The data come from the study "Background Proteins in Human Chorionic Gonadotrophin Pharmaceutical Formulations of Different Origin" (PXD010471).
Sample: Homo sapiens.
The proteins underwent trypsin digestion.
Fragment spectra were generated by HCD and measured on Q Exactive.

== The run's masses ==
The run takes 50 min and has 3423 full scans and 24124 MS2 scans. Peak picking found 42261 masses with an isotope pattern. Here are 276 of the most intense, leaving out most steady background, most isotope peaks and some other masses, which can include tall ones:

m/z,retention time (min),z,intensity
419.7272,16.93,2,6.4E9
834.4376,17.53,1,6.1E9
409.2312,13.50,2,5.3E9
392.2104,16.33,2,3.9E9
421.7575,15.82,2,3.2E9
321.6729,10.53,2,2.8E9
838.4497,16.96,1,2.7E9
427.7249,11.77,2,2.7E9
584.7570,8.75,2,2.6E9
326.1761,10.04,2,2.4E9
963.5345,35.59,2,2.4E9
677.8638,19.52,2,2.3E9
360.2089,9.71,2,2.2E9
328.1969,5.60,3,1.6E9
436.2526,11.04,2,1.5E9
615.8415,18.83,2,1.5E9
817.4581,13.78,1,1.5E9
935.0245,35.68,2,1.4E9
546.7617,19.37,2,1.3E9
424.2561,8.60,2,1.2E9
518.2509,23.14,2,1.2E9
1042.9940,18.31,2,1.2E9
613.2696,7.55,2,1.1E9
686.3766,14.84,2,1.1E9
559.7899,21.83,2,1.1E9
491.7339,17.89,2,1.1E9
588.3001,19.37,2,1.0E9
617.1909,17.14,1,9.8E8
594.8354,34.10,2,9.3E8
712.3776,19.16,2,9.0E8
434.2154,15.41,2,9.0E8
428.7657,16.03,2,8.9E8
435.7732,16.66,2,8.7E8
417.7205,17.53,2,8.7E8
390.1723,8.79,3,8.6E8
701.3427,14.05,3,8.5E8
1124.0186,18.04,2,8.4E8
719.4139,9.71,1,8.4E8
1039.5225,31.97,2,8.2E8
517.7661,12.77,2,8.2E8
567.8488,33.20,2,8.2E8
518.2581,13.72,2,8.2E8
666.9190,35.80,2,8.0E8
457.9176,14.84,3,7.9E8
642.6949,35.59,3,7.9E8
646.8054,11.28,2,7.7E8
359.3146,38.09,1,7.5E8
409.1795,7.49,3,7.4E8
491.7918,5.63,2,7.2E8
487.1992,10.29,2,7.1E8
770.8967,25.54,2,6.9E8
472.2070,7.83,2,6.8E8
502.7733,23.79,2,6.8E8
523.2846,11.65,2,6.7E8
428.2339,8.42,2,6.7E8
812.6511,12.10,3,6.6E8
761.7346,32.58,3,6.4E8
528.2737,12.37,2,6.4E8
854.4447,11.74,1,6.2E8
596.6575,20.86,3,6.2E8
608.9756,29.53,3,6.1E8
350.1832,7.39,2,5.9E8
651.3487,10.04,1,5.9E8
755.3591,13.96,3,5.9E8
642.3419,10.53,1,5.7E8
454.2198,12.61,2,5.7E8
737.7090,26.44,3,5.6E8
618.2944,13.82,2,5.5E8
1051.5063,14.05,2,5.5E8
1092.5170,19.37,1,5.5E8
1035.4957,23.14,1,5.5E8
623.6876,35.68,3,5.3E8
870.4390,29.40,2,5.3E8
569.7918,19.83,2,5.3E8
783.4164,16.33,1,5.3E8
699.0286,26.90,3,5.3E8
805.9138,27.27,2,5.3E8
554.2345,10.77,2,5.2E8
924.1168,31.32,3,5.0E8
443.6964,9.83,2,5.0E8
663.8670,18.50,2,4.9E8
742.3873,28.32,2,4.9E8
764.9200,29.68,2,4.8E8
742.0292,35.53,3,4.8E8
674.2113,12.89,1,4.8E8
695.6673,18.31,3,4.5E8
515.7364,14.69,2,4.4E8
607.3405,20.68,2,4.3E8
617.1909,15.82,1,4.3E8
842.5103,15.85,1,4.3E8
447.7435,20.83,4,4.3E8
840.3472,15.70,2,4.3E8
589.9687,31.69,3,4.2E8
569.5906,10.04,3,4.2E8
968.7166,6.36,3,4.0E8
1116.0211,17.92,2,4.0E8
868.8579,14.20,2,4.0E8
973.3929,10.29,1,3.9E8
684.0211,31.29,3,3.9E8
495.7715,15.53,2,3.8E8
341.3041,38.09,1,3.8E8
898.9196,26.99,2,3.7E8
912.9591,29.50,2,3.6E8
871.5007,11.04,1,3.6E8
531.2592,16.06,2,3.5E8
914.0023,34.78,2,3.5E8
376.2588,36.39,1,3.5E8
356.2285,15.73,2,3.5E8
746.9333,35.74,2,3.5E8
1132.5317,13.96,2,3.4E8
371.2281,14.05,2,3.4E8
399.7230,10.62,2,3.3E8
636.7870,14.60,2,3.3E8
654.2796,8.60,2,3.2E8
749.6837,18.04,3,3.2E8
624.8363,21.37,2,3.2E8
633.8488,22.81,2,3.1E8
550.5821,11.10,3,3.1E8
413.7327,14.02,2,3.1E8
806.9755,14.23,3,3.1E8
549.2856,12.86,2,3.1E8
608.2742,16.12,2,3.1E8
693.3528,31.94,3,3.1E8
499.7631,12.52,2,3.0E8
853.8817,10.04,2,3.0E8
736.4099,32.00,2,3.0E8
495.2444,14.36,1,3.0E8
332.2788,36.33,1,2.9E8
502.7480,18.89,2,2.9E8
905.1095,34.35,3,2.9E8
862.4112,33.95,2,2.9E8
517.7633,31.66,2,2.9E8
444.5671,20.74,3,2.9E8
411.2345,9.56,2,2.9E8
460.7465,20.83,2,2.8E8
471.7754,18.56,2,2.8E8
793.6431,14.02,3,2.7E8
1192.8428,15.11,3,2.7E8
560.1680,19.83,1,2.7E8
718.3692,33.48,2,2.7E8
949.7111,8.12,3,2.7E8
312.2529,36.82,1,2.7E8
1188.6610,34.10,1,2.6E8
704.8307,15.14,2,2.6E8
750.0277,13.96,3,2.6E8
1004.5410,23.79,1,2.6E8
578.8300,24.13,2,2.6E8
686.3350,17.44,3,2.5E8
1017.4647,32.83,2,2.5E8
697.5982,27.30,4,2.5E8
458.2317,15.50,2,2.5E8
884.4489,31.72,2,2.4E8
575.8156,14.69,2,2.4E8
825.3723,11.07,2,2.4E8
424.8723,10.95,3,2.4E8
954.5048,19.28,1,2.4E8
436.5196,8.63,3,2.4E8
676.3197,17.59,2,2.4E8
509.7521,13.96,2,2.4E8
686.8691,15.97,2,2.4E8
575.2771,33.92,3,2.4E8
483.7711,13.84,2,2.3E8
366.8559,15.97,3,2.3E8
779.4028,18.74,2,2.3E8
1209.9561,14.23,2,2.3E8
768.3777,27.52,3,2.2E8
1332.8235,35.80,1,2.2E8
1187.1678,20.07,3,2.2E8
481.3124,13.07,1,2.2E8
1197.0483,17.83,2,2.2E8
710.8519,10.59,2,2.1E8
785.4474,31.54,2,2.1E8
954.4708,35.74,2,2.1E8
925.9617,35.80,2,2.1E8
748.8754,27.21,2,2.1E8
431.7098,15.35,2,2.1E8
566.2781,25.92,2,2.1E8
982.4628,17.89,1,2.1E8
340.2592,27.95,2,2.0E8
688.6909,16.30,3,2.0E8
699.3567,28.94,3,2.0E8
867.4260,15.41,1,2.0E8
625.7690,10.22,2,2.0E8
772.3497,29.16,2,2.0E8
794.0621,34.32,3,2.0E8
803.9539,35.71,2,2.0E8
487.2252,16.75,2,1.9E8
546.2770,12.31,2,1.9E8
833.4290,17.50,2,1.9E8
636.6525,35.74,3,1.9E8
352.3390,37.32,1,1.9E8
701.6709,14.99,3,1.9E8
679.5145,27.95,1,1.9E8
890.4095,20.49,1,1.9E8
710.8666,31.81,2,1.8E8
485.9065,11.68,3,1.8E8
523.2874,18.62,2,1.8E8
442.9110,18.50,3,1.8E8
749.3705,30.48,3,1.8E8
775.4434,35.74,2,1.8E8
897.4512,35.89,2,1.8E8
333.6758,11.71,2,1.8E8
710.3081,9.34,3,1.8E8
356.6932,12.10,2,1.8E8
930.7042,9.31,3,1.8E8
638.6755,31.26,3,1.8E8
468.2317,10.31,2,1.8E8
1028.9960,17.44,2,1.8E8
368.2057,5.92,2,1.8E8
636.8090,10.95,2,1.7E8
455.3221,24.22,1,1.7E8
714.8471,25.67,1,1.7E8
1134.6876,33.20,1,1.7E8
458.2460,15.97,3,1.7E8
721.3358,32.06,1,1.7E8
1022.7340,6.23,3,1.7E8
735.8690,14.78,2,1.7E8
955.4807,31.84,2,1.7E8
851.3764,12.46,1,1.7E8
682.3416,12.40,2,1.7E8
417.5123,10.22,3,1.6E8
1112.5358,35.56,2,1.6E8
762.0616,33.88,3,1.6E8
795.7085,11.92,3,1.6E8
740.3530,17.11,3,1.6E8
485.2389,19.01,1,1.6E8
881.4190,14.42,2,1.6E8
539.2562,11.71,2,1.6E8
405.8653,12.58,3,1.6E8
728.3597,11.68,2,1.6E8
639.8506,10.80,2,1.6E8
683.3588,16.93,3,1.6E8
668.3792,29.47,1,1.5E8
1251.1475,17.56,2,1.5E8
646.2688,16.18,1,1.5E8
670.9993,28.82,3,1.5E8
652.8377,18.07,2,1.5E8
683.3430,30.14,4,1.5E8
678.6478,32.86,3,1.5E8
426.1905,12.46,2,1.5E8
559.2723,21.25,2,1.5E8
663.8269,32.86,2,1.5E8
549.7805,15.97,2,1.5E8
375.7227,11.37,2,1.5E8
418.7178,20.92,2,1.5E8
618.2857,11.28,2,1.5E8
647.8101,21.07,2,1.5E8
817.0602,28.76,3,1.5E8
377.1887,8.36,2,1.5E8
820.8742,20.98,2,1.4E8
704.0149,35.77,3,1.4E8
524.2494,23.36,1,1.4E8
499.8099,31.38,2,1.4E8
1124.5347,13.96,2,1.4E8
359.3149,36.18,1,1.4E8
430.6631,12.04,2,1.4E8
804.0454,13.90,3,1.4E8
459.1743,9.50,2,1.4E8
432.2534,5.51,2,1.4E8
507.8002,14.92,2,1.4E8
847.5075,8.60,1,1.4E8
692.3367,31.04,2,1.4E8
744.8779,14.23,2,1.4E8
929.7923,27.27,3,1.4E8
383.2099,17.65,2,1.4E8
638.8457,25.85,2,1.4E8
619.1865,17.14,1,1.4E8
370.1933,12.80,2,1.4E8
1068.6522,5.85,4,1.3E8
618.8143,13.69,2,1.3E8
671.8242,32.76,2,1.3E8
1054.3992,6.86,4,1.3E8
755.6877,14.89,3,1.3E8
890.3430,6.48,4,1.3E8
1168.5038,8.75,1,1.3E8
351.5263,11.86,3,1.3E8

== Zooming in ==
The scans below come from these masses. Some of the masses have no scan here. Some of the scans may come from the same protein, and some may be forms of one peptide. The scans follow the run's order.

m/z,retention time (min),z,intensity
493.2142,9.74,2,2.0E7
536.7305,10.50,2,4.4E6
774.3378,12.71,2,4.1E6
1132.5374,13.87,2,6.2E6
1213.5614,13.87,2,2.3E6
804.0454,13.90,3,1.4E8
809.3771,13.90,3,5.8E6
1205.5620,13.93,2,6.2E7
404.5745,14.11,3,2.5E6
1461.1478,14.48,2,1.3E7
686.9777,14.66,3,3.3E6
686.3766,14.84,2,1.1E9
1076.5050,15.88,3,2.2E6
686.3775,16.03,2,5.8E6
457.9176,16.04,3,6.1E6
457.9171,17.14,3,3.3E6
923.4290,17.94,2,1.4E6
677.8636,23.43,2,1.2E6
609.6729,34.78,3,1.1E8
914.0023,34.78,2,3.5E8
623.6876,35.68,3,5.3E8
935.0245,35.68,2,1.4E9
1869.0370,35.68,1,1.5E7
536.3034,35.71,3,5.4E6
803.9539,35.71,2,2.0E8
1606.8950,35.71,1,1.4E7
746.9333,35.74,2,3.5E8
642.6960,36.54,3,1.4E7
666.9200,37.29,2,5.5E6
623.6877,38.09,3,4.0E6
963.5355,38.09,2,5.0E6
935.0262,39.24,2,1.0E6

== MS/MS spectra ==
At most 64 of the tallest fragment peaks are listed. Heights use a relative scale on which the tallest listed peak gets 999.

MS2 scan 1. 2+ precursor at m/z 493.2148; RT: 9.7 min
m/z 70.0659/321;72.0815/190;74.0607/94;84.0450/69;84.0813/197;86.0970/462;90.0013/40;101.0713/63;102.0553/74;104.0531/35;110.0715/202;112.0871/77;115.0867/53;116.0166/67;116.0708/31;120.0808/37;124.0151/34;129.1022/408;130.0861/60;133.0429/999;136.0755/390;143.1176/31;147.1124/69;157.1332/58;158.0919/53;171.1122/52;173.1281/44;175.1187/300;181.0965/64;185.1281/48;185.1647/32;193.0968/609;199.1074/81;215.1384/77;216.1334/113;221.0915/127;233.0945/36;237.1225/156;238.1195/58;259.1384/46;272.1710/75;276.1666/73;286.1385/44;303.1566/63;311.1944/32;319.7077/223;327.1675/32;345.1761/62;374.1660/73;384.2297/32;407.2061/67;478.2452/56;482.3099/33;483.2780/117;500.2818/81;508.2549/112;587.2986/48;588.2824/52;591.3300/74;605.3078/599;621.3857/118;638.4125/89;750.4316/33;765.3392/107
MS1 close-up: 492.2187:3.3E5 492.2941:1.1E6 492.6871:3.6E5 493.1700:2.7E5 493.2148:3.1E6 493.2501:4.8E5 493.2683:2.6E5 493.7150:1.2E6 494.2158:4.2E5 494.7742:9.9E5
Top hit: GYC[Carbamidomethyl]PTMTR
P(correct): 99%
Annotation:
133.04,imm C(cam)
193.10,a2
605.31,y5
136.08,imm Y
70.07,imm P
175.12,y1
221.09,b2
508.25,y4
765.34,y6
74.06,imm T
112.09,imm R-NH3
276.17,y2
374.17,y6-H2O++
407.21,y3
303.16,y5++
158.09,y1-NH3
588.28,y5-NH3
587.30,y5-H2O
259.14,y2-NH3
104.05,imm M

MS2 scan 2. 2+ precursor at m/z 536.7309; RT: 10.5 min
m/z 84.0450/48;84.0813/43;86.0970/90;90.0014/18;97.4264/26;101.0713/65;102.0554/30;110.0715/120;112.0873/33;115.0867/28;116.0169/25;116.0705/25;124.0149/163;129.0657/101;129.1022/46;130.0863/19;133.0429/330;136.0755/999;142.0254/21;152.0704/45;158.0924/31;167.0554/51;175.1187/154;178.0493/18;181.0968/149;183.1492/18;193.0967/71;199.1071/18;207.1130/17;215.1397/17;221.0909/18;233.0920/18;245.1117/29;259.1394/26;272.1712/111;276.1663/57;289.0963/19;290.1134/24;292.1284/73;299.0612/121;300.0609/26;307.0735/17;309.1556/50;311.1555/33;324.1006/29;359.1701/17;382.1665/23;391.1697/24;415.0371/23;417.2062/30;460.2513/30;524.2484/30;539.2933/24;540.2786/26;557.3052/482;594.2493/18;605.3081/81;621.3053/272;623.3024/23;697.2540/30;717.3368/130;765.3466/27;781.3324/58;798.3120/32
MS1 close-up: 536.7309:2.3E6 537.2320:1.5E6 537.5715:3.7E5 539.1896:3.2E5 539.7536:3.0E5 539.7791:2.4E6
Top hit: AGYC[Carbamidomethyl]PTM[Oxidation]TR
P(correct): 95%
Annotation:
136.08,imm Y
557.31,y5-CH4SO
133.04,imm C(cam)
621.31,y5
175.12,y1
181.10,int. PT-H2O
717.34,y6-CH4SO
129.07,b2
292.13,b3
193.10,int. GY-CO
101.07,a2
781.33,y6
276.17,y2
112.09,imm R-NH3
311.16,y5++
158.09,y1-NH3
460.25,y4-CH4SO
524.25,y4
324.10,int. YC[Carbamidomethyl]
259.14,y2-NH3
391.17,y6++
382.17,y6-H2O++
199.11,int. PT
221.09,int. GY
359.17,y6-CH4SO++

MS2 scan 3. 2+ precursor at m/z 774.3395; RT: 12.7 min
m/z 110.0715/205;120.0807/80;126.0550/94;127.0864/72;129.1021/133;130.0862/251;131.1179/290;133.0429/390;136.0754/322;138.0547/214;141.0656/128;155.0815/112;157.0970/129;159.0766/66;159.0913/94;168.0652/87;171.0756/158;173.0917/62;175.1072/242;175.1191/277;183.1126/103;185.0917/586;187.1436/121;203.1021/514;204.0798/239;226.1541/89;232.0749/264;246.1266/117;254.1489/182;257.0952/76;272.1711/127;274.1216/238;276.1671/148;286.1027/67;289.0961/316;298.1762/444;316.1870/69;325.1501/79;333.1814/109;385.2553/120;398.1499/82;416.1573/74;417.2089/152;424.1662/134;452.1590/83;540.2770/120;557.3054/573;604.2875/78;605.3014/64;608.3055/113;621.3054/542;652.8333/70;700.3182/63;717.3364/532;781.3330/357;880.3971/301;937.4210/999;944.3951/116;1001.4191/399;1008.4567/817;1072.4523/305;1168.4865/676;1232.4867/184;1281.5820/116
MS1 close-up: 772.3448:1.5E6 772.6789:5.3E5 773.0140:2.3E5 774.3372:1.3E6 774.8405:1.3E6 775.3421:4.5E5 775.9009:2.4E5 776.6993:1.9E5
Against scan 2, this peptide measures about 475.22 Da heavier. Shared peaks include scan 2's y1, y2, y5 and y6.
Top hit: TTIC[Carbamidomethyl]AGYC[Carbamidomethyl]PTM[Oxidation]TR
P(correct): 70%
Other candidates: TTIC[Carbamidomethyl]AGYC[Carbamidomethyl]P[Oxidation]TMTR (30%)
Positional isomers that this scan does not fully resolve.
Annotation, assuming the first:
937.42,y8-CH4SO
1008.46,y9-CH4SO
1168.49,y10-CH4SO
185.09,b2-H2O
557.31,y5-CH4SO
621.31,y5
717.34,y6-CH4SO
203.10,b2
298.18,b3-H2O
1001.42,y8
133.04,imm C(cam)
781.33,y6
136.08,imm Y
289.10,int. C[Carbamidomethyl]AG
1072.45,y9
880.40,y7-CH4SO
175.12,y1
175.11,a2
1232.49,y10
276.17,y2
944.40,y7
452.16,int. C[Carbamidomethyl]AGY
316.19,b3

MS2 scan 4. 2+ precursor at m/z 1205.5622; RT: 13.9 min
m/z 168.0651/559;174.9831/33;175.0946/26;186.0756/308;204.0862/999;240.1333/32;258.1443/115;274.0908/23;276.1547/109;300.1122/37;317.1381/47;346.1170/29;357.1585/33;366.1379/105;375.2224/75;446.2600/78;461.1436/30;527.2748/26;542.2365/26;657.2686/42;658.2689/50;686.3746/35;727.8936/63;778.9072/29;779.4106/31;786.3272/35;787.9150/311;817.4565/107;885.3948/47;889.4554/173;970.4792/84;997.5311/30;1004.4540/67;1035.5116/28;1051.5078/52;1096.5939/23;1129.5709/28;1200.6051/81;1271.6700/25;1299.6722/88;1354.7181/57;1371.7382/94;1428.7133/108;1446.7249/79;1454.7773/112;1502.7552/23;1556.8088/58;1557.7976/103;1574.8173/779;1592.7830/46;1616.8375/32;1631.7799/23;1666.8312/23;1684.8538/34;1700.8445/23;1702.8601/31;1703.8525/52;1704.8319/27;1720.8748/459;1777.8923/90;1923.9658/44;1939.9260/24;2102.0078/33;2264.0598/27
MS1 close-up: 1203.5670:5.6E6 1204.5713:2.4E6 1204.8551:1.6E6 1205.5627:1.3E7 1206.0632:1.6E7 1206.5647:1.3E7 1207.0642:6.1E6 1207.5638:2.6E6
Top hit: C[Carbamidomethyl]RPIN[Glycan:HexNAc2Hex3Fuc1]ATLAVEK
P(correct): 90%
Annotation:
204.09,ox HexNAc
1574.82,Y1
168.07,ox HexNAc-2H2O
1720.87,Y1+Fuc
787.92,Y1++
186.08,ox HexNAc-H2O
889.46,Y2++
258.14,y2-H2O
276.15,y2
366.14,ox HexHexNAc
1371.74,Y0
1777.89,Y2
970.48,Y3++
446.26,y4
375.22,y3
1051.51,Y4++
317.14,b2
1923.97,Y2+Fuc
300.11,b2-NH3
686.37,Y0++
2102.01,Y4
997.53,b9
2264.06,Y5
527.27,b4
1096.59,b10

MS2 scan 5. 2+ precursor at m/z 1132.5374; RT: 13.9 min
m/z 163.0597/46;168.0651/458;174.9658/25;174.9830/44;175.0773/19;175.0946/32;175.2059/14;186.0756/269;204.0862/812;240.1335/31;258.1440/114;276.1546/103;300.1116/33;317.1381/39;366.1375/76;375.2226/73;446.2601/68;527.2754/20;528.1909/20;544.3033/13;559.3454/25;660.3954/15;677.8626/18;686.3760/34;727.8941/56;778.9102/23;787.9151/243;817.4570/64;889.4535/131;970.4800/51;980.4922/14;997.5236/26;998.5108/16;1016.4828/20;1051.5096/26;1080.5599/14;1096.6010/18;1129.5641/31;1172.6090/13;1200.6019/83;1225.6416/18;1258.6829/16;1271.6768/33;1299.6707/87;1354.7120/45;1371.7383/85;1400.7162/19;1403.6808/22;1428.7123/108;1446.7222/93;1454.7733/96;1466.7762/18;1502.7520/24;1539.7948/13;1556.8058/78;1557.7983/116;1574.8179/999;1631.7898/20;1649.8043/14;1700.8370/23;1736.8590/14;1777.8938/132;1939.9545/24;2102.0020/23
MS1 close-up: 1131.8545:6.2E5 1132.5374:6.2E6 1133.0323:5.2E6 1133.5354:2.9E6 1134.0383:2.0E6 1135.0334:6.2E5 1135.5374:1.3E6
Top hit: C[Carbamidomethyl]RPIN[Glycan:HexNAc2Hex3]ATLAVEK
P(correct): 90%
Annotation:
1574.82,Y1
204.09,ox HexNAc
168.07,ox HexNAc-2H2O
186.08,ox HexNAc-H2O
787.92,Y1++
1777.89,Y2
889.45,Y2++
258.14,y2-H2O
276.15,y2
1371.74,Y0
366.14,ox HexHexNAc
375.22,y3
446.26,y4
970.48,Y3++
317.14,b2
686.38,Y0++
300.11,b2-NH3
1051.51,Y4++
997.52,b9
559.35,y5
1939.95,Y3
2102.00,Y4
528.19,ox Hex2HexNAc
527.28,b4
1225.64,b11
1096.60,b10
660.40,y6
980.49,b9-NH3

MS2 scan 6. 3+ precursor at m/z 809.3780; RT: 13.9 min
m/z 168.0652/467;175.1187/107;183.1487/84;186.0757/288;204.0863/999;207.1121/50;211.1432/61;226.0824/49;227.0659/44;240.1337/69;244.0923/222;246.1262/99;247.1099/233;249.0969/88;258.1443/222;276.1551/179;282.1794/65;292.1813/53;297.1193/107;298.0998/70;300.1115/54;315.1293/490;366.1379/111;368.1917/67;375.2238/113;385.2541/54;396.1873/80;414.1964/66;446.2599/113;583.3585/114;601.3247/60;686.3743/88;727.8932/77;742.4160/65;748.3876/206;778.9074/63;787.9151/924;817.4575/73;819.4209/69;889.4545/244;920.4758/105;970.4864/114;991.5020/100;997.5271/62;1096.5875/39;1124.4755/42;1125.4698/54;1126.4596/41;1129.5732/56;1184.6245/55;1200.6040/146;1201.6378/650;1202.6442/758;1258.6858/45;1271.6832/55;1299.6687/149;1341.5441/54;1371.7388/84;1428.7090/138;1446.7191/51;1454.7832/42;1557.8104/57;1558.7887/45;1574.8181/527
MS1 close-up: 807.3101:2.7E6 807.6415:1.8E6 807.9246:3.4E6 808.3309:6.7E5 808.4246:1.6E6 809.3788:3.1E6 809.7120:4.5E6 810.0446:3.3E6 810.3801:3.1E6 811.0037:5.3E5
Top hit: C[Carbamidomethyl]RPIN[Glycan:HexNAc2Hex4]ATLAVEK
P(correct): 90%
Annotation:
204.09,ox HexNAc
787.92,Y1++
1574.82,Y1
168.07,ox HexNAc-2H2O
186.08,ox HexNAc-H2O
889.45,Y2++
258.14,y2-H2O
276.16,y2
970.49,Y3++
446.26,y4
375.22,y3
366.14,ox HexHexNAc
686.37,Y0++
1371.74,Y0
183.15,int. PI-CO
396.19,b3-H2O
414.20,b3
997.53,b9
211.14,int. PI
300.11,b2-NH3
1096.59,b10

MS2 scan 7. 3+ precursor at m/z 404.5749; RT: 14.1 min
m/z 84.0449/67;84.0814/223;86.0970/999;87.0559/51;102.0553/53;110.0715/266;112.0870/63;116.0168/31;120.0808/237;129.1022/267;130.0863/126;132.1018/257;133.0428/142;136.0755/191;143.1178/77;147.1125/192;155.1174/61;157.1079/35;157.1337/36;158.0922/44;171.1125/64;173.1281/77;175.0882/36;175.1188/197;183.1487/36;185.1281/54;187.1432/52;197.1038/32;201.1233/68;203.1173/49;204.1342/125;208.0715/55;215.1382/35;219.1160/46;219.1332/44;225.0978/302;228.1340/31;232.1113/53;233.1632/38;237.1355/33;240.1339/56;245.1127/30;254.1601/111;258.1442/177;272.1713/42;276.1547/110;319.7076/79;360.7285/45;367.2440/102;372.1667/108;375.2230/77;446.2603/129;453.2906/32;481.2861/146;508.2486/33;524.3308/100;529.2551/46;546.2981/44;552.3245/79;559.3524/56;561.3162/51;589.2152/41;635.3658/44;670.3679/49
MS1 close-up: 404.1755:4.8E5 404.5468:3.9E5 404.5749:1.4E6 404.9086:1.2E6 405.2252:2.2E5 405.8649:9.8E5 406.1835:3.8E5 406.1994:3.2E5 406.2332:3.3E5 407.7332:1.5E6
Top hit: RPINATLAVEK
P(correct): 99%
Annotation:
86.10,imm L/I
129.10,y1-H2O
84.08,imm K-NH3
175.12,b3-H2O++
147.11,y1
258.14,y2-H2O
481.29,b4
446.26,y4
130.09,y1-NH3
254.16,b2
276.15,y2
367.24,b3
524.33,a5
552.32,b5
375.22,y3
84.04,imm E-H2O
112.09,imm R-NH3
102.06,imm E
87.06,imm N
635.37,b6-H2O
237.14,b2-NH3
453.29,a4

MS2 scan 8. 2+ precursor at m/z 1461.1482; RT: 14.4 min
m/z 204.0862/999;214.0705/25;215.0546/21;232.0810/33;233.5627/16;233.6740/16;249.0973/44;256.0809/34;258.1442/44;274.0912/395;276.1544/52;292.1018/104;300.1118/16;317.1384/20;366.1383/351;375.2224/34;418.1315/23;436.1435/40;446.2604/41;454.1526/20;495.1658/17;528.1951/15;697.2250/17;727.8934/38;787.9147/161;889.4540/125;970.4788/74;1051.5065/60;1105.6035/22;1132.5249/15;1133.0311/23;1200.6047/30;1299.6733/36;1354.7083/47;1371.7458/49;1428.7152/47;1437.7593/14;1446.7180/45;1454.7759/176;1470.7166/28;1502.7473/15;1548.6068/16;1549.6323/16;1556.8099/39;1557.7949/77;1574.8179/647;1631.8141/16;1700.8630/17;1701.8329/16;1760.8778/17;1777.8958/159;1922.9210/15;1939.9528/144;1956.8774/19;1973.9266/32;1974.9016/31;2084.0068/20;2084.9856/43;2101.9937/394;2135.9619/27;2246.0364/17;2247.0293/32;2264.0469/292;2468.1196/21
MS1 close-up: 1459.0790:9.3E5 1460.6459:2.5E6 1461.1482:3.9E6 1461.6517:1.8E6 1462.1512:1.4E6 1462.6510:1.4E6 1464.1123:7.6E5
Top hit: C[Carbamidomethyl]RPIN[Glycan:HexNAc3Hex4NeuAc1]ATLAVEK picked at isotope +1
P(correct): 90%
Annotation:
204.09,ox HexNAc
1574.82,Y1
274.09,ox NeuAc-H2O
2101.99,Y4
366.14,ox HexHexNAc
2264.05,Y5
787.91,Y1++
1777.90,Y2
1939.95,Y3
889.45,Y2++
292.10,ox NeuAc
970.48,Y3++
1051.51,Y4++
276.15,y2
1371.75,Y0
258.14,y2-H2O
446.26,y4
375.22,y3
1133.03,Y5++ isotope
317.14,b2
300.11,b2-NH3
1132.52,Y5++
528.20,ox Hex2HexNAc

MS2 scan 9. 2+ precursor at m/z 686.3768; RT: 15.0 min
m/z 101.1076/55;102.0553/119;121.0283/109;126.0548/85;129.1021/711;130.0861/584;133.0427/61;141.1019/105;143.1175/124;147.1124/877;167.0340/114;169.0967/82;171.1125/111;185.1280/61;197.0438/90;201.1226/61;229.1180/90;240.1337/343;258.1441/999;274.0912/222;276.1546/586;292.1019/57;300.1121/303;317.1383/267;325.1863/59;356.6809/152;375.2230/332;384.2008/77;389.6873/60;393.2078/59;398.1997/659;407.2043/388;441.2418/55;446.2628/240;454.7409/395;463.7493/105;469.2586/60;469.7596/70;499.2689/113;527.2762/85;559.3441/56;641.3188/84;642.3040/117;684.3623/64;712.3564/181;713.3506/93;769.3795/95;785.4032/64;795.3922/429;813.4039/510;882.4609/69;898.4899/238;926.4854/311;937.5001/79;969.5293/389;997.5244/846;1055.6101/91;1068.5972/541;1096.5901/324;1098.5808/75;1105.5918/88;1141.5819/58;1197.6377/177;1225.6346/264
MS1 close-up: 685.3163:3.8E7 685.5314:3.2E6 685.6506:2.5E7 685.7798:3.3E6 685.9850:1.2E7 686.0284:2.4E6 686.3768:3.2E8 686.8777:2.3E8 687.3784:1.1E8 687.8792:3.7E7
Relative to scan 7, this peptide measures about 160.04 Da heavier. The peaks in common include scan 7's y1, y2, y3 and y4. Moved by the same mass: scan 7's b3 to 527.28 (b4 here), b4 to 641.32 (b5 here), b5 to 712.36 (b6 here).
Top hit: C[Carbamidomethyl]RPINATLAVEK
P(correct): 99%
Annotation:
258.14,y2-H2O
147.11,y1
997.52,b9
129.10,y1-H2O
398.20,b7-H2O++
276.15,y2
130.09,y1-NH3
1068.60,a10
813.40,b7
795.39,b7-H2O
454.74,b8-H2O++
969.53,a9
407.20,b7++
375.22,y3
1096.59,b10
926.49,b8
300.11,b2-NH3
317.14,b2
1225.63,b11
446.26,y4
898.49,a8
712.36,b6
1197.64,a11
356.68,b6++
143.12,int. AV-CO
102.06,imm E
499.27,b9++
171.11,int. AV
463.75,b8++
1055.61,y10
229.12,int. VE
527.28,b4
641.32,b5
684.36,a6
785.40,a7
201.12,int. VE-CO
185.13,int. LA
133.04,a1
325.19,int. PIN
559.34,y5
101.11,imm K

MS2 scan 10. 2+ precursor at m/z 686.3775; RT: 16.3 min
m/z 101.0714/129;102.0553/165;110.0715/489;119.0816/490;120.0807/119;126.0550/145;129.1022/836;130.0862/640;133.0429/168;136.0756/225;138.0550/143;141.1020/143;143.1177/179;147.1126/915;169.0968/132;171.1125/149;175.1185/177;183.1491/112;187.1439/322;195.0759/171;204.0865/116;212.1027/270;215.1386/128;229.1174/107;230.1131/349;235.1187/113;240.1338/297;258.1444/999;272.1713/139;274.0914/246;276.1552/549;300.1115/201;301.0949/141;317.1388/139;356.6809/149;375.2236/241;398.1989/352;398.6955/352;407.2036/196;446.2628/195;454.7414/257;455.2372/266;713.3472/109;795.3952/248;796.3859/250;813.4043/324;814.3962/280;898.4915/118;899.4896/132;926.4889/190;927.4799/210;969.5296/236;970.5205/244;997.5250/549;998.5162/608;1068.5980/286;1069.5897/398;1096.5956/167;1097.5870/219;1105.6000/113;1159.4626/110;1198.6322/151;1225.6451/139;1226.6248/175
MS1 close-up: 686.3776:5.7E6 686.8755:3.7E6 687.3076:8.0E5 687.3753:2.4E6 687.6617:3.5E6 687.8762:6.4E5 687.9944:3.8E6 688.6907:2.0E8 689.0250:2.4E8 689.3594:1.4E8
The same precursor as scan 9. The peaks in common include that scan's b8, b9, b10, b11, y1, y2, y3 and y4.
Top hit: C[Carbamidomethyl]RPINATLAVEK
P(correct): 99%
Annotation:
258.14,y2-H2O
147.11,y1
129.10,y1-H2O
130.09,y1-NH3
997.53,b9
276.16,y2
398.20,b7-H2O++
398.70,b7-NH3++
813.40,b7
187.14,int. TL-CO
1068.60,a10
455.24,b8-NH3++
454.74,b8-H2O++
795.40,b7-H2O
375.22,y3
969.53,a9
300.11,b2-NH3
407.20,b7++
446.26,y4
926.49,b8
143.12,int. AV-CO
133.04,a1
1096.60,b10
102.06,imm E
356.68,b6++
171.11,int. AV
1225.65,b11
317.14,b2
899.49,a8 isotope
215.14,int. TL
898.49,a8
229.12,int. VE

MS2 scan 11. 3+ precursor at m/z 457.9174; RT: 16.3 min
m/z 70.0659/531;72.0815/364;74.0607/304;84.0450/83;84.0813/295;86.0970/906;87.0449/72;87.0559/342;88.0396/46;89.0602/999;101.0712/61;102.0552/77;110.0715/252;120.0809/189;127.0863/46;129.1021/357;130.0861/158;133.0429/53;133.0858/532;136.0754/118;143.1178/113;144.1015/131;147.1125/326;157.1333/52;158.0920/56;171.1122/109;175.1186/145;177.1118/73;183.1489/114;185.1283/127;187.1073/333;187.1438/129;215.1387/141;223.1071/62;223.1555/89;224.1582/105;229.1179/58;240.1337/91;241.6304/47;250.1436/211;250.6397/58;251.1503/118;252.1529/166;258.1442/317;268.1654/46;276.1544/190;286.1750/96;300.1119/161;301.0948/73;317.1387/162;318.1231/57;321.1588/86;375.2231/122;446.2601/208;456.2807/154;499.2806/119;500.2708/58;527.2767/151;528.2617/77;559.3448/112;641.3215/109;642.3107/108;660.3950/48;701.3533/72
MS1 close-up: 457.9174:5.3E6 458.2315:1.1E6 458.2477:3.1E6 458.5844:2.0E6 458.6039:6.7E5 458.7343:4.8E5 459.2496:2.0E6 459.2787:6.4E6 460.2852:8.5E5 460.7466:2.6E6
The same neutral mass as scan 9, in a different charge state. Recurring here: scan 9's b2, b4, b5, y1, y2, y3, y4 and y5.
Top hit: C[Carbamidomethyl]RPINATLAVEK
P(correct): 99%
Annotation:
86.10,imm L/I
70.07,imm P
72.08,imm V
129.10,y1-H2O
87.06,imm N
147.11,y1
258.14,y2-H2O
74.06,y1++
84.08,imm K-NH3
446.26,y4
276.15,y2
317.14,b2
300.11,b2-NH3
130.09,y1-NH3
527.28,b4
375.22,y3
499.28,a4
559.34,y5
641.32,b5
286.18,int. ATL
321.16,b5++
84.05,imm E-H2O
102.06,imm E
133.04,a1
660.40,y6
268.17,int. ATL-H2O

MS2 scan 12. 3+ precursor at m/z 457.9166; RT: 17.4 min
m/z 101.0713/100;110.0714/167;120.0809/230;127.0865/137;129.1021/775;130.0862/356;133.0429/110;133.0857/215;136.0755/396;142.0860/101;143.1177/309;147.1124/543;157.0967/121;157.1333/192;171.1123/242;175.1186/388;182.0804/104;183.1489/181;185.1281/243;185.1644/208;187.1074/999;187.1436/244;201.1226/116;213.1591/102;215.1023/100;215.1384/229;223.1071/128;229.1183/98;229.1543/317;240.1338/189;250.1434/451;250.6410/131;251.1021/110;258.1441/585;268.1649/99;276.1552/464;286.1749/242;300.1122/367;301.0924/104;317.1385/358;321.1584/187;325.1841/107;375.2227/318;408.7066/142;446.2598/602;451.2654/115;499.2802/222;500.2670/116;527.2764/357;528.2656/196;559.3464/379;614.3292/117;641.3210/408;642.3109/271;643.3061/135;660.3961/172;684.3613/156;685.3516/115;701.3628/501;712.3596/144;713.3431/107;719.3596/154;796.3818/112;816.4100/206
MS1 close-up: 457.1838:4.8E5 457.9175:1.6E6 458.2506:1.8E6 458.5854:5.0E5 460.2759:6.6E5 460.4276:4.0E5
The same precursor as scan 11. The peaks in common include scan 11's b5, b5++, y1, y2, y3, y4, y5 and y6.
Top hit: C[Carbamidomethyl]RPINATLAVEK
P(correct): 99%
Annotation:
129.10,y1-H2O
446.26,y4
258.14,y2-H2O
147.11,y1
276.16,y2
641.32,b5
559.35,y5
300.11,b2-NH3
317.14,b2
527.28,b4
130.09,y1-NH3
375.22,y3
286.17,int. ATL
499.28,a4
321.16,b5++
660.40,y6
684.36,a6
712.36,b6
796.38,b7-NH3
133.04,a1
325.18,int. PIN
268.16,int. ATL-H2O

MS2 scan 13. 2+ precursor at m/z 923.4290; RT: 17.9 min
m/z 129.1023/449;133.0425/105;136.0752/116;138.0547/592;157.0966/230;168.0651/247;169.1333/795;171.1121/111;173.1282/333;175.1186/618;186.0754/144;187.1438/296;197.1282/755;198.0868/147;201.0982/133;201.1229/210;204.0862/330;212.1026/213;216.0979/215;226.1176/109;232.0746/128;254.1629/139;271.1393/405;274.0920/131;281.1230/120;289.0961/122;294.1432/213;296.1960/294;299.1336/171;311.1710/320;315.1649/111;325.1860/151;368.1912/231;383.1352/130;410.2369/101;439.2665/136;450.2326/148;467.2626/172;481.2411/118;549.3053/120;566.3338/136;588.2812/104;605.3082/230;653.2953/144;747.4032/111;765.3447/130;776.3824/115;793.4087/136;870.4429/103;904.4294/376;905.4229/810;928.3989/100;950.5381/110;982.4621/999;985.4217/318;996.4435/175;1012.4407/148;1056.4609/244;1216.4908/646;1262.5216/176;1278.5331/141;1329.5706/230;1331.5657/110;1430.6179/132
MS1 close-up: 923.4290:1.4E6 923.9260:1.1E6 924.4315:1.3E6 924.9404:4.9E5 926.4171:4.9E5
Top hit: TVNTTIC[Carbamidomethyl]AGYC[Carbamidomethyl]PTMTR
P(correct): 99%
Annotation:
1216.49,y10
175.12,y1
173.13,a2
985.42,y8
1056.46,y9
605.31,y5
1329.57,y11
201.12,b2
1430.62,y12
289.10,int. C[Carbamidomethyl]AG
136.08,imm Y
315.16,b3
133.04,imm C(cam)
588.28,y5-NH3
928.40,y7

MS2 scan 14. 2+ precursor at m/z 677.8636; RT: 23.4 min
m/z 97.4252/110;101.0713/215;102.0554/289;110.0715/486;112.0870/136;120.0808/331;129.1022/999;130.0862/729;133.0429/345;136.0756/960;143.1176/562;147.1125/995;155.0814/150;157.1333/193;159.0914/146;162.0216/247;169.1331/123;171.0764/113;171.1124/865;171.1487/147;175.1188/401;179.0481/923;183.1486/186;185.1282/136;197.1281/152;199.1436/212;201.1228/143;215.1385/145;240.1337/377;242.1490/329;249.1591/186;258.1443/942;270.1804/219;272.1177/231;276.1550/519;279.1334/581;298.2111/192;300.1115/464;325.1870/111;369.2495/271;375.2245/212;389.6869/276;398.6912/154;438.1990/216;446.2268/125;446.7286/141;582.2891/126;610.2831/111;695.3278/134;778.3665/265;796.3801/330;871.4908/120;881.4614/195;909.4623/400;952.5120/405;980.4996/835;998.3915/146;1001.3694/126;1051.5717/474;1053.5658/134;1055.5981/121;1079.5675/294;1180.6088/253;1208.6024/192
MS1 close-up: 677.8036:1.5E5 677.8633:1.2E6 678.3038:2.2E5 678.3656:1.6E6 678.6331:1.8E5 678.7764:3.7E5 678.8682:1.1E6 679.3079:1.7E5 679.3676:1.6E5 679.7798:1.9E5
Compared with scan 12, the neutral mass is about 17.02 Da lighter. The peaks in common include scan 12's y1, y2 and y3. Moved by the same mass: scan 12's b6 to 695.33.
Top hit: C[Pyro-carbamidomethyl]RPINATLAVEK
P(correct): 75%
Annotation:
129.10,y1-H2O
147.11,y1
258.14,y2-H2O
980.50,b9
130.09,y1-NH3
276.16,y2
1051.57,a10
300.11,b2
909.46,b8
796.38,b7
1079.57,b10
102.06,imm E
389.69,b7-H2O++
778.37,b7-H2O
1180.61,a11
272.12,a2
375.22,y3
881.46,a8
1208.60,b11
398.69,b7++
446.73,b8-NH3++
112.09,imm R-NH3
695.33,b6
446.23,b8-H2O++
1055.60,y10
325.19,int. PIN

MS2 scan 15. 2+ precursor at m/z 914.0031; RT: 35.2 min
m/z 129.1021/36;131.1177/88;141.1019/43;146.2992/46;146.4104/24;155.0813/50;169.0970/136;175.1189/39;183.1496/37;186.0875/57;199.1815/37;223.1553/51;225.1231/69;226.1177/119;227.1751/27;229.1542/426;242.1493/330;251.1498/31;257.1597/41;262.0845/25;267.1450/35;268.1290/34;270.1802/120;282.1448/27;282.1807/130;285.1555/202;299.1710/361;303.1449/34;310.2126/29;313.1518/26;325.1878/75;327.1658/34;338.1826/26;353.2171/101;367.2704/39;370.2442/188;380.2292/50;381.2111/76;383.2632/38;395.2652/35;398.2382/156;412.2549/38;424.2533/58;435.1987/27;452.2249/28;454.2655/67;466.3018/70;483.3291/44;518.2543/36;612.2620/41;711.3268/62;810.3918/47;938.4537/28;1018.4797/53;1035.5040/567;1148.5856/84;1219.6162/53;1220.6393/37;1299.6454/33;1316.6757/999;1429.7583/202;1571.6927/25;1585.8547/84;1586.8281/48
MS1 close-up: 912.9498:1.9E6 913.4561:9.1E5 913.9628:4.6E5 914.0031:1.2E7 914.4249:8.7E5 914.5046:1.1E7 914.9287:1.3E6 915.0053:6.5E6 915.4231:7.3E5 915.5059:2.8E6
Top hit: LQGVLPALPQVVC[Carbamidomethyl]NYR
P(correct): 99%
Annotation:
1316.68,y11
1035.50,y8
299.17,b3
242.15,b2
1429.76,y12
285.16,int. QGV
370.24,a4
398.24,b4
169.10,int. PA
282.18,int. LPA
270.18,int. GVL
226.12,int. PQ
1585.85,y14
1148.59,y9
381.21,b4-NH3
325.19,int. PQV
225.12,b2-NH3
711.33,y5
424.25,int. PQVV
186.09,int. QG
1018.48,y8-NH3
1219.62,y10
380.23,b4-H2O
810.39,y6
141.10,int. PA-CO
612.26,y4
175.12,y1
518.25,y8++
395.27,int. LPAL
1299.65,y11-NH3
310.21,int. VLP
452.22,y3
938.45,y7
435.20,y3-NH3
282.14,b3-NH3
338.18,y2

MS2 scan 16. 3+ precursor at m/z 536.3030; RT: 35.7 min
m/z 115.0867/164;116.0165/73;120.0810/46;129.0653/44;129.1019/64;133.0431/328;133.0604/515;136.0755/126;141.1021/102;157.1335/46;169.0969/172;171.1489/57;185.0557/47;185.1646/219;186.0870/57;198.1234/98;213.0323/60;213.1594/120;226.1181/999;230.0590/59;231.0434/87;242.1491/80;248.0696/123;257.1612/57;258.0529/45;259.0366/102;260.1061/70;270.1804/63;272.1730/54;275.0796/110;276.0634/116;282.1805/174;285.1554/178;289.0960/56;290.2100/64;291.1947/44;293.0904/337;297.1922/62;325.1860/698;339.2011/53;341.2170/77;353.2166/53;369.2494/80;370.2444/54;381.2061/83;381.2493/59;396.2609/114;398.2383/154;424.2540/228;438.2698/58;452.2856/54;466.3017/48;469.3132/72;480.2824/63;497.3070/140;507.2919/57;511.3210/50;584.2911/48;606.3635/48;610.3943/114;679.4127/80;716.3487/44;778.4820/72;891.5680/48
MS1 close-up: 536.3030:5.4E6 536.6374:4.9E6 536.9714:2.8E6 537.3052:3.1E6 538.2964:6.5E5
Top hit: VLQGVLPALPQVVC[Carbamidomethyl]N
P(correct): 99%
Annotation:
325.19,int. PQV
133.06,y1
293.09,y2
133.04,imm C(cam)
424.25,int. PQVV
185.16,a2
285.16,int. QGV
282.18,int. LPA
398.24,b4
497.31,b5
213.16,b2
276.06,y2-NH3
610.39,b6
275.08,y2-H2O
341.22,b3
469.31,a5
778.48,b8
270.18,int. GVL
480.28,b5-NH3
381.25,int. VLPA
438.27,int. LPQV
507.29,int. PALPQ
370.24,a4
339.20,int. LPQ
606.36,int. PALPQV
891.57,b9

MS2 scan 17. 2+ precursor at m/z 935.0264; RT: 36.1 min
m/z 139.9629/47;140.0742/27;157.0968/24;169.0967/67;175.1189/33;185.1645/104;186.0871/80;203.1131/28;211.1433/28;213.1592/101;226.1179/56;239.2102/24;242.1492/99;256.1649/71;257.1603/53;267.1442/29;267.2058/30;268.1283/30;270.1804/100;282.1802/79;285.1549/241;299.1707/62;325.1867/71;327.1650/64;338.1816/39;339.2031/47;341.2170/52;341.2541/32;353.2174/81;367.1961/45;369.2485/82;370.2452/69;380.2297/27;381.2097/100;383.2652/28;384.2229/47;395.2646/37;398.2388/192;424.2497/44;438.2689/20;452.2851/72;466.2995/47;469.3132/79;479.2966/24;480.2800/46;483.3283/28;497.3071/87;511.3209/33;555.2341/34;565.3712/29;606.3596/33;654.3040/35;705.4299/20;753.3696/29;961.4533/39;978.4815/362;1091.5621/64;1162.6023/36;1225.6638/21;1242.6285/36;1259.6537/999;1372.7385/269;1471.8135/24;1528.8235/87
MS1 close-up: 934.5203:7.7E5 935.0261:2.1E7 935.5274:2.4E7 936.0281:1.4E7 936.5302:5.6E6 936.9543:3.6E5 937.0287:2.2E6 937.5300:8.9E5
Relative to scan 15, the neutral mass is about 42.05 Da heavier. Recurring here: scan 15's y1 and y2. Moved by the same mass: scan 15's b3 to 341.22, y4 to 654.30 (y5 here), y5 to 753.37 (y6 here), y12 to 1471.81 (y13 here).
Top hit: VLQGVLPALPQVVCNYR
P(correct): 99%
Annotation:
1259.65,y11
978.48,y8
1372.74,y12
285.15,int. QGV
398.24,b4
185.16,a2
213.16,b2
270.18,int. GVL
381.21,b4-NH3
242.15,int. LQ
1528.82,y14
497.31,b5
186.09,int. QG
469.31,a5
282.18,int. LPA
325.19,int. PQV
370.25,a4
169.10,int. PA
1091.56,y9
299.17,int. LQG
226.12,int. PQ
341.22,b3
339.20,int. LPQ
480.28,b5-NH3
338.18,y2
961.45,y8-NH3
395.26,int. LPAL
1162.60,y10
1242.63,y11-NH3
654.30,y5
555.23,y4
175.12,y1
606.36,int. PALPQV
753.37,y6
211.14,int. LP
380.23,b4-H2O
1471.81,y13
157.10,int. GV
479.30,b5-H2O
438.27,int. LPQV

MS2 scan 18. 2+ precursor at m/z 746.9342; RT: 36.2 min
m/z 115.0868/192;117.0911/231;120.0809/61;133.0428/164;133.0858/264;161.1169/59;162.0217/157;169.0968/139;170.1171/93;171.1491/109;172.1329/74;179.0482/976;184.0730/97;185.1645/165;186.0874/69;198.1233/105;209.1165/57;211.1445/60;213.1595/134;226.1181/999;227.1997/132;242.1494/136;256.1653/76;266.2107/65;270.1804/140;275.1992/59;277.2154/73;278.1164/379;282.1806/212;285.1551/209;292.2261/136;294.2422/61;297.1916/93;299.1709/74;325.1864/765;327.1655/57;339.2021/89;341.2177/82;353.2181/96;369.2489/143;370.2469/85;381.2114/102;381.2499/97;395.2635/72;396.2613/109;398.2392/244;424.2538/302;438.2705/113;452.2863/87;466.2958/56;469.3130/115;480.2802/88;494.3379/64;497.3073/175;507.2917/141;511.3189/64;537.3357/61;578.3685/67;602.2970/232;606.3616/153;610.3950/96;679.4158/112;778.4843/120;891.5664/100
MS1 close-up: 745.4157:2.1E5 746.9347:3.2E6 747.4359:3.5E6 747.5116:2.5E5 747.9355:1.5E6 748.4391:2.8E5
Compared with scan 16, the neutral mass is about 114.03 Da lighter. The two peak together, so the shorter may have broken off the longer in the ion source. Recurring here: scan 16's b2, b3, b4, b5, b6, b8 and b9.
Top hit: VLQGVLPALPQVVC[Carbamidomethyl]
P(correct): 99%
Annotation:
179.05,y1
325.19,int. PQV
278.12,y2
424.25,int. PQVV
398.24,b4
602.30,y5
282.18,int. LPA
285.16,int. QGV
497.31,b5
185.16,a2
133.04,imm C(cam)
606.36,int. PALPQV
507.29,int. PALPQ
270.18,int. GVL
213.16,b2
778.48,b8
469.31,a5
438.27,int. LPQV
381.21,b4-NH3
891.57,b9
381.25,int. VLPA
610.40,b6
339.20,int. LPQ
480.28,b5-NH3
370.25,a4
341.22,b3
299.17,int. LQG
395.26,int. LPAL

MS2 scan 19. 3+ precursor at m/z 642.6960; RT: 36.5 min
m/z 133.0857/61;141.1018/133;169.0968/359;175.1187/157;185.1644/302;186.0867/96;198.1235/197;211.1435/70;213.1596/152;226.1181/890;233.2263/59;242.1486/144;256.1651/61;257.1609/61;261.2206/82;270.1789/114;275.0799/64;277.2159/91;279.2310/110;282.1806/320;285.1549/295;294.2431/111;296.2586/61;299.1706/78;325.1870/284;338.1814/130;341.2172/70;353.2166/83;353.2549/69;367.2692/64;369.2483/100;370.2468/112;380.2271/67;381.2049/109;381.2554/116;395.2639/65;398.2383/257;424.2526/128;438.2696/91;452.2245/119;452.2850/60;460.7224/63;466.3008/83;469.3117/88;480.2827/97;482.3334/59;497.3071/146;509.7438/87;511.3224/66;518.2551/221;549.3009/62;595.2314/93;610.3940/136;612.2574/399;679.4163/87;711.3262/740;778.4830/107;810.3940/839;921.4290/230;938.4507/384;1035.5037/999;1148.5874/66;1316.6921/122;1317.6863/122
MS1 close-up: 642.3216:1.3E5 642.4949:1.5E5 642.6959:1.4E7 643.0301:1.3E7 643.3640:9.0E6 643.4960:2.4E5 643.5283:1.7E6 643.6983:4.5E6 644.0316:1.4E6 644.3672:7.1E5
Against scan 17, this peptide measures about 57.03 Da heavier. Recurring here: that scan's b2, b3, b4, b5, y1 and y2. Shifted by that mass: that scan's y4 to 612.26, y5 to 711.33, y6 to 810.39, y8 to 1035.50, y9 to 1148.59.
Top hit: VLQGVLPALPQVVC[Carbamidomethyl]NYR
P(correct): 99%
Annotation:
1035.50,y8
226.12,int. PQ
810.39,y6
711.33,y5
612.26,y4
938.45,y7
169.10,int. PA
282.18,int. LPA
185.16,a2
285.15,int. QGV
325.19,int. PQV
398.24,b4
921.43,y7-NH3
518.26,y8++
198.12,int. PQ-CO
175.12,y1
213.16,b2
497.31,b5
242.15,int. LQ
610.39,b6
141.10,int. PA-CO
338.18,y2
424.25,int. PQVV
1317.69,y11 isotope
1316.69,y11
452.22,y3
270.18,int. GVL
370.25,a4
778.48,b8
480.28,b5-NH3
186.09,int. QG
595.23,y4-NH3
438.27,int. LPQV
469.31,a5
509.74,y8-NH3++
299.17,int. LQG
341.22,b3
211.14,int. LP
380.23,b4-H2O
1148.59,y9
395.26,int. LPAL
275.08,int. C[Carbamidomethyl]N

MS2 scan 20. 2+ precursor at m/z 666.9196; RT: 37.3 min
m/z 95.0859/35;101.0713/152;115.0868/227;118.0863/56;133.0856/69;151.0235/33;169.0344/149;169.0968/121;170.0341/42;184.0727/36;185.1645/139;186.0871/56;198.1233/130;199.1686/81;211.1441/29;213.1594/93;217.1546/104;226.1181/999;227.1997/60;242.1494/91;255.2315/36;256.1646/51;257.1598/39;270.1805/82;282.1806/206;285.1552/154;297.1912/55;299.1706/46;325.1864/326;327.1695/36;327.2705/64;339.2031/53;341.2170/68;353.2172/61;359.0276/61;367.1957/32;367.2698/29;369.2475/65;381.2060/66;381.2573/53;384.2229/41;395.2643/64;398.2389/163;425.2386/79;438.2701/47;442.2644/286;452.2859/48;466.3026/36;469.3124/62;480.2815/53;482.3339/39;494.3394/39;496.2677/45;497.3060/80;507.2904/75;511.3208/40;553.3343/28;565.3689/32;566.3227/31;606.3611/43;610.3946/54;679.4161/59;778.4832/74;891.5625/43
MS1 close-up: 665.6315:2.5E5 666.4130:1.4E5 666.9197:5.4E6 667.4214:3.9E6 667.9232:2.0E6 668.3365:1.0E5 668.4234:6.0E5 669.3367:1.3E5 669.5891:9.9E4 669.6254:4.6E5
Compared with scan 18, this peptide measures about 160.03 Da lighter. Shared peaks include scan 18's b2, b3, b4, b5, b6, b8 and b9. Moved by the same mass: scan 18's y2 to 118.09 (y1 here), y5 to 442.26 (y4 here).
Top hit: VLQGVLPALPQVV
P(correct): 99%
Annotation:
325.19,int. PQV
442.26,y4
282.18,int. LPA
398.24,b4
285.16,int. QGV
101.07,imm Q
185.16,a2
217.15,y2
213.16,b2
270.18,int. GVL
497.31,b5
425.24,y4-NH3
507.29,int. PALPQ
778.48,b8
341.22,b3
395.26,int. LPAL
469.31,a5
118.09,y1
610.39,b6
480.28,b5-NH3
339.20,int. LPQ
438.27,int. LPQV
299.17,int. LQG
891.56,b9
606.36,int. PALPQV

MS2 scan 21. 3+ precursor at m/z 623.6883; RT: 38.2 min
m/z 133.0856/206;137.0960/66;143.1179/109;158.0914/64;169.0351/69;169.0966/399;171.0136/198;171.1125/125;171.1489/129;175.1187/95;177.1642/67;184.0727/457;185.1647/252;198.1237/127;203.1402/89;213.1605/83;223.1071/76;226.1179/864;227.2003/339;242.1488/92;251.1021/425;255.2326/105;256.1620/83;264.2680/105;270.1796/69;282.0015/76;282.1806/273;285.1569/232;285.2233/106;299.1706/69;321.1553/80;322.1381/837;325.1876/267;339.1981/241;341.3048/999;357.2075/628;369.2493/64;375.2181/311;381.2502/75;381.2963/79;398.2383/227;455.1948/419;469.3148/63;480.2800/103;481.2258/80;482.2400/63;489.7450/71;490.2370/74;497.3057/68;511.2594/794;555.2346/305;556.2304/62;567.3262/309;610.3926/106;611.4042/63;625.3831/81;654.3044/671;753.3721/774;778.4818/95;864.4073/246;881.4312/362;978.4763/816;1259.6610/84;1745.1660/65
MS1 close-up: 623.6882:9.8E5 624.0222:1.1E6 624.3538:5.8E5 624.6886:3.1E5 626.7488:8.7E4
The same neutral mass as scan 17, at another charge, but 2 min later. The peaks in common include that scan's b4, b5, y1, y4, y5, y6, y8 and y11.
Top hit: VLQGVLPALPQVVCNYR
P(correct): 99%
Annotation:
978.48,y8
753.37,y6
654.30,y5
881.43,y7
555.23,y4
282.18,int. LPA
325.19,int. PQV
185.16,a2
864.41,y7-NH3
285.16,int. QGV
398.24,b4
610.39,b6
480.28,b5-NH3
778.48,b8
175.12,y1
1259.66,y11
213.16,b2
481.23,y8-NH3++
321.16,y2-NH3
381.25,int. VLPA
489.75,y8++
270.18,int. GVL
299.17,int. LQG
497.31,b5
158.09,y1-NH3
469.31,a5

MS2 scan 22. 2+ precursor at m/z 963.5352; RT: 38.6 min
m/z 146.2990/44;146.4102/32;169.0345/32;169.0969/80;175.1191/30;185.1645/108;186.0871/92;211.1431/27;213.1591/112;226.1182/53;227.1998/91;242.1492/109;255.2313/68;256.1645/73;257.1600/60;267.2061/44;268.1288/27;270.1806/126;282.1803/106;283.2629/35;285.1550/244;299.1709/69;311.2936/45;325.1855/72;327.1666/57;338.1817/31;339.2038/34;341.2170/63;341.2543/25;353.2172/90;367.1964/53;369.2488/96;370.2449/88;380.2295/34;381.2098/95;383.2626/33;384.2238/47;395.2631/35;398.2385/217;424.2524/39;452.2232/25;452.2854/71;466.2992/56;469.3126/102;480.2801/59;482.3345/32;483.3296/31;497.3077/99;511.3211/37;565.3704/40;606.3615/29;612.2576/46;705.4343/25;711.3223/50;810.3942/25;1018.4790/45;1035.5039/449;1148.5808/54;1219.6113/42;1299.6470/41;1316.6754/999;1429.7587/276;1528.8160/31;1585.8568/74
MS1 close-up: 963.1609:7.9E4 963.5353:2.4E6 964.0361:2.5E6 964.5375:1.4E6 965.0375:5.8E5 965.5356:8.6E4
Same neutral mass as scan 19, at another charge, but 2 min later. Shared peaks include scan 19's y2, y3, y4, y5, y6, y8, y9 and y11.
Top hit: VLQGVLPALPQVVC[Carbamidomethyl]NYR
P(correct): 99%
Annotation:
1316.68,y11
1035.50,y8
1429.76,y12
285.16,int. QGV
398.24,b4
270.18,int. GVL
213.16,b2
242.15,int. LQ
185.16,a2
282.18,int. LPA
469.31,a5
497.31,b5
381.21,b4-NH3
186.09,int. QG
370.24,a4
169.10,int. PA
1585.86,y14
325.19,int. PQV
299.17,int. LQG
341.22,b3
480.28,b5-NH3
1148.58,y9
226.12,int. PQ
711.32,y5
612.26,y4
1018.48,y8-NH3
1219.61,y10
1299.65,y11-NH3
424.25,int. PQVV
395.26,int. LPAL
339.20,int. LPQ
380.23,b4-H2O
338.18,y2
1528.82,y13
175.12,y1
606.36,int. PALPQV
211.14,int. LP
452.22,y3
810.39,y6

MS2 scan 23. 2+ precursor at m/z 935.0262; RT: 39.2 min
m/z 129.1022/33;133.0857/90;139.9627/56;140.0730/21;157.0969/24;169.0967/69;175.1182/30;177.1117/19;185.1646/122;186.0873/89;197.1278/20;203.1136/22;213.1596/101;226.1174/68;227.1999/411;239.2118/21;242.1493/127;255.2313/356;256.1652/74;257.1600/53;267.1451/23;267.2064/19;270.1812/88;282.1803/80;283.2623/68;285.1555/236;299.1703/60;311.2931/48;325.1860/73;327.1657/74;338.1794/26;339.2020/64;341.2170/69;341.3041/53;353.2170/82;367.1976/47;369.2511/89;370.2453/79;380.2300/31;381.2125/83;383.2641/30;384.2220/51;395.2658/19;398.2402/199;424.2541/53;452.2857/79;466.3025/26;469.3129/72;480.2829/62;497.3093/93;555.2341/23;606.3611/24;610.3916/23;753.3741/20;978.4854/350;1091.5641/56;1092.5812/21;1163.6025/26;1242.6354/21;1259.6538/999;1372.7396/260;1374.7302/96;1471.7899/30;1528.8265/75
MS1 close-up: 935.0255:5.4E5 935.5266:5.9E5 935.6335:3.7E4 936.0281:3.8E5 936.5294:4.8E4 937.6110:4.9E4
Same precursor as scan 17, but 3 min later. The peaks in common include that scan's y4, y6, y8, y9, y11, y12, y13 and y14.
Top hit: VLQGVLPALPQVVCNYR
P(correct): 99%
Annotation:
1259.65,y11
978.49,y8
1372.74,y12
285.16,int. QGV
398.24,b4
242.15,int. LQ
185.16,a2
213.16,b2
497.31,b5
186.09,int. QG
270.18,int. GVL
381.21,b4-NH3
282.18,int. LPA
370.25,a4
1528.83,y14
325.19,int. PQV
469.31,a5
341.22,b3
169.10,int. PA
226.12,int. PQ
339.20,int. LPQ
480.28,b5-NH3
299.17,int. LQG
1091.56,y9
424.25,int. PQVV
129.10,int. GV-CO
380.23,b4-H2O
1471.79,y13
175.12,y1
338.18,y2
157.10,int. GV
606.36,int. PALPQV
610.39,b6
555.23,y4
1242.64,y11-NH3
753.37,y6
395.27,int. LPAL

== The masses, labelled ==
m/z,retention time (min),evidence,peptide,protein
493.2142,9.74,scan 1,GYC[Carbamidomethyl]PTMTR,CGB2 (or a close relative)
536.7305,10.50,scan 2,AGYC[Carbamidomethyl]PTM[Oxidation]TR,CGB2 (or a close relative)
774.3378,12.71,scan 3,TTIC[Carbamidomethyl]AGYC[Carbamidomethyl]PTM[Oxidation]TR (site uncertain),CGB2 (or a close relative)
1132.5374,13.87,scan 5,C[Carbamidomethyl]RPIN[Glycan:HexNAc2Hex3]ATLAVEK,CGB2 (or a close relative)
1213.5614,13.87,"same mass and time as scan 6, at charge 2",C[Carbamidomethyl]RPIN[Glycan:HexNAc2Hex4]ATLAVEK,CGB2 (or a close relative)
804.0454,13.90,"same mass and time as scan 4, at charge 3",C[Carbamidomethyl]RPIN[Glycan:HexNAc2Hex3Fuc1]ATLAVEK,CGB2 (or a close relative)
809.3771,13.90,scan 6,C[Carbamidomethyl]RPIN[Glycan:HexNAc2Hex4]ATLAVEK,CGB2 (or a close relative)
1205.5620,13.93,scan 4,C[Carbamidomethyl]RPIN[Glycan:HexNAc2Hex3Fuc1]ATLAVEK,CGB2 (or a close relative)
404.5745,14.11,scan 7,RPINATLAVEK,CGB2 (or a close relative)
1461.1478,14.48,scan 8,C[Carbamidomethyl]RPIN[Glycan:HexNAc3Hex4NeuAc1]ATLAVEK picked at isotope +1,CGB2 (or a close relative)
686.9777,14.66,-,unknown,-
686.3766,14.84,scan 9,C[Carbamidomethyl]RPINATLAVEK,CGB2 (or a close relative)
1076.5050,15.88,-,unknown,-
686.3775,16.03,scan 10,C[Carbamidomethyl]RPINATLAVEK,CGB2 (or a close relative)
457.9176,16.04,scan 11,C[Carbamidomethyl]RPINATLAVEK,CGB2 (or a close relative)
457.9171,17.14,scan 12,C[Carbamidomethyl]RPINATLAVEK,CGB2 (or a close relative)
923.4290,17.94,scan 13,TVNTTIC[Carbamidomethyl]AGYC[Carbamidomethyl]PTMTR,CGB2 (or a close relative)
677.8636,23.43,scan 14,C[Pyro-carbamidomethyl]RPINATLAVEK (uncertain),"CGB2 (or a close relative), if the peptide is right"
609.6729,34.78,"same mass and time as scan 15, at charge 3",LQGVLPALPQVVC[Carbamidomethyl]NYR,CGB2 (or a close relative)
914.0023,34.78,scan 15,LQGVLPALPQVVC[Carbamidomethyl]NYR,CGB2 (or a close relative)
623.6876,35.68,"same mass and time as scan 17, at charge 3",VLQGVLPALPQVVCNYR,CGB2 (or a close relative)
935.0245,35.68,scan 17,VLQGVLPALPQVVCNYR,CGB2 (or a close relative)
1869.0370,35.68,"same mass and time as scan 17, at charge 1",VLQGVLPALPQVVCNYR,CGB2 (or a close relative)
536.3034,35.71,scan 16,VLQGVLPALPQVVC[Carbamidomethyl]N,CGB2 (or a close relative)
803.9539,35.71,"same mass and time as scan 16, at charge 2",VLQGVLPALPQVVC[Carbamidomethyl]N,CGB2 (or a close relative)
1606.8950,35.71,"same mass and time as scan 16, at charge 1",VLQGVLPALPQVVC[Carbamidomethyl]N,CGB2 (or a close relative)
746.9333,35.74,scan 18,VLQGVLPALPQVVC[Carbamidomethyl],CGB2 (or a close relative)
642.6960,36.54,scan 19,VLQGVLPALPQVVC[Carbamidomethyl]NYR,CGB2 (or a close relative)
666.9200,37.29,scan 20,VLQGVLPALPQVV,CGB2 (or a close relative)
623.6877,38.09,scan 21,VLQGVLPALPQVVCNYR,CGB2 (or a close relative)
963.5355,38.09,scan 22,VLQGVLPALPQVVC[Carbamidomethyl]NYR,CGB2 (or a close relative)
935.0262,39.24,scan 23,VLQGVLPALPQVVCNYR,CGB2 (or a close relative)

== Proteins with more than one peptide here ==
- Scans 1, 2, 3, 4, 5, 6, 7, 8, 9, 10, 11, 12, 13, 15, 16, 17, 18, 19, 20, 21, 22 and 23: 11 peptides of Choriogonadotropin subunit beta variant 2 (CGB2, Q6NT52). These scans cover residues 27-38 and 46-78 of its 163 residues. Each could also come from a close relative. Scan 14 may belong here too.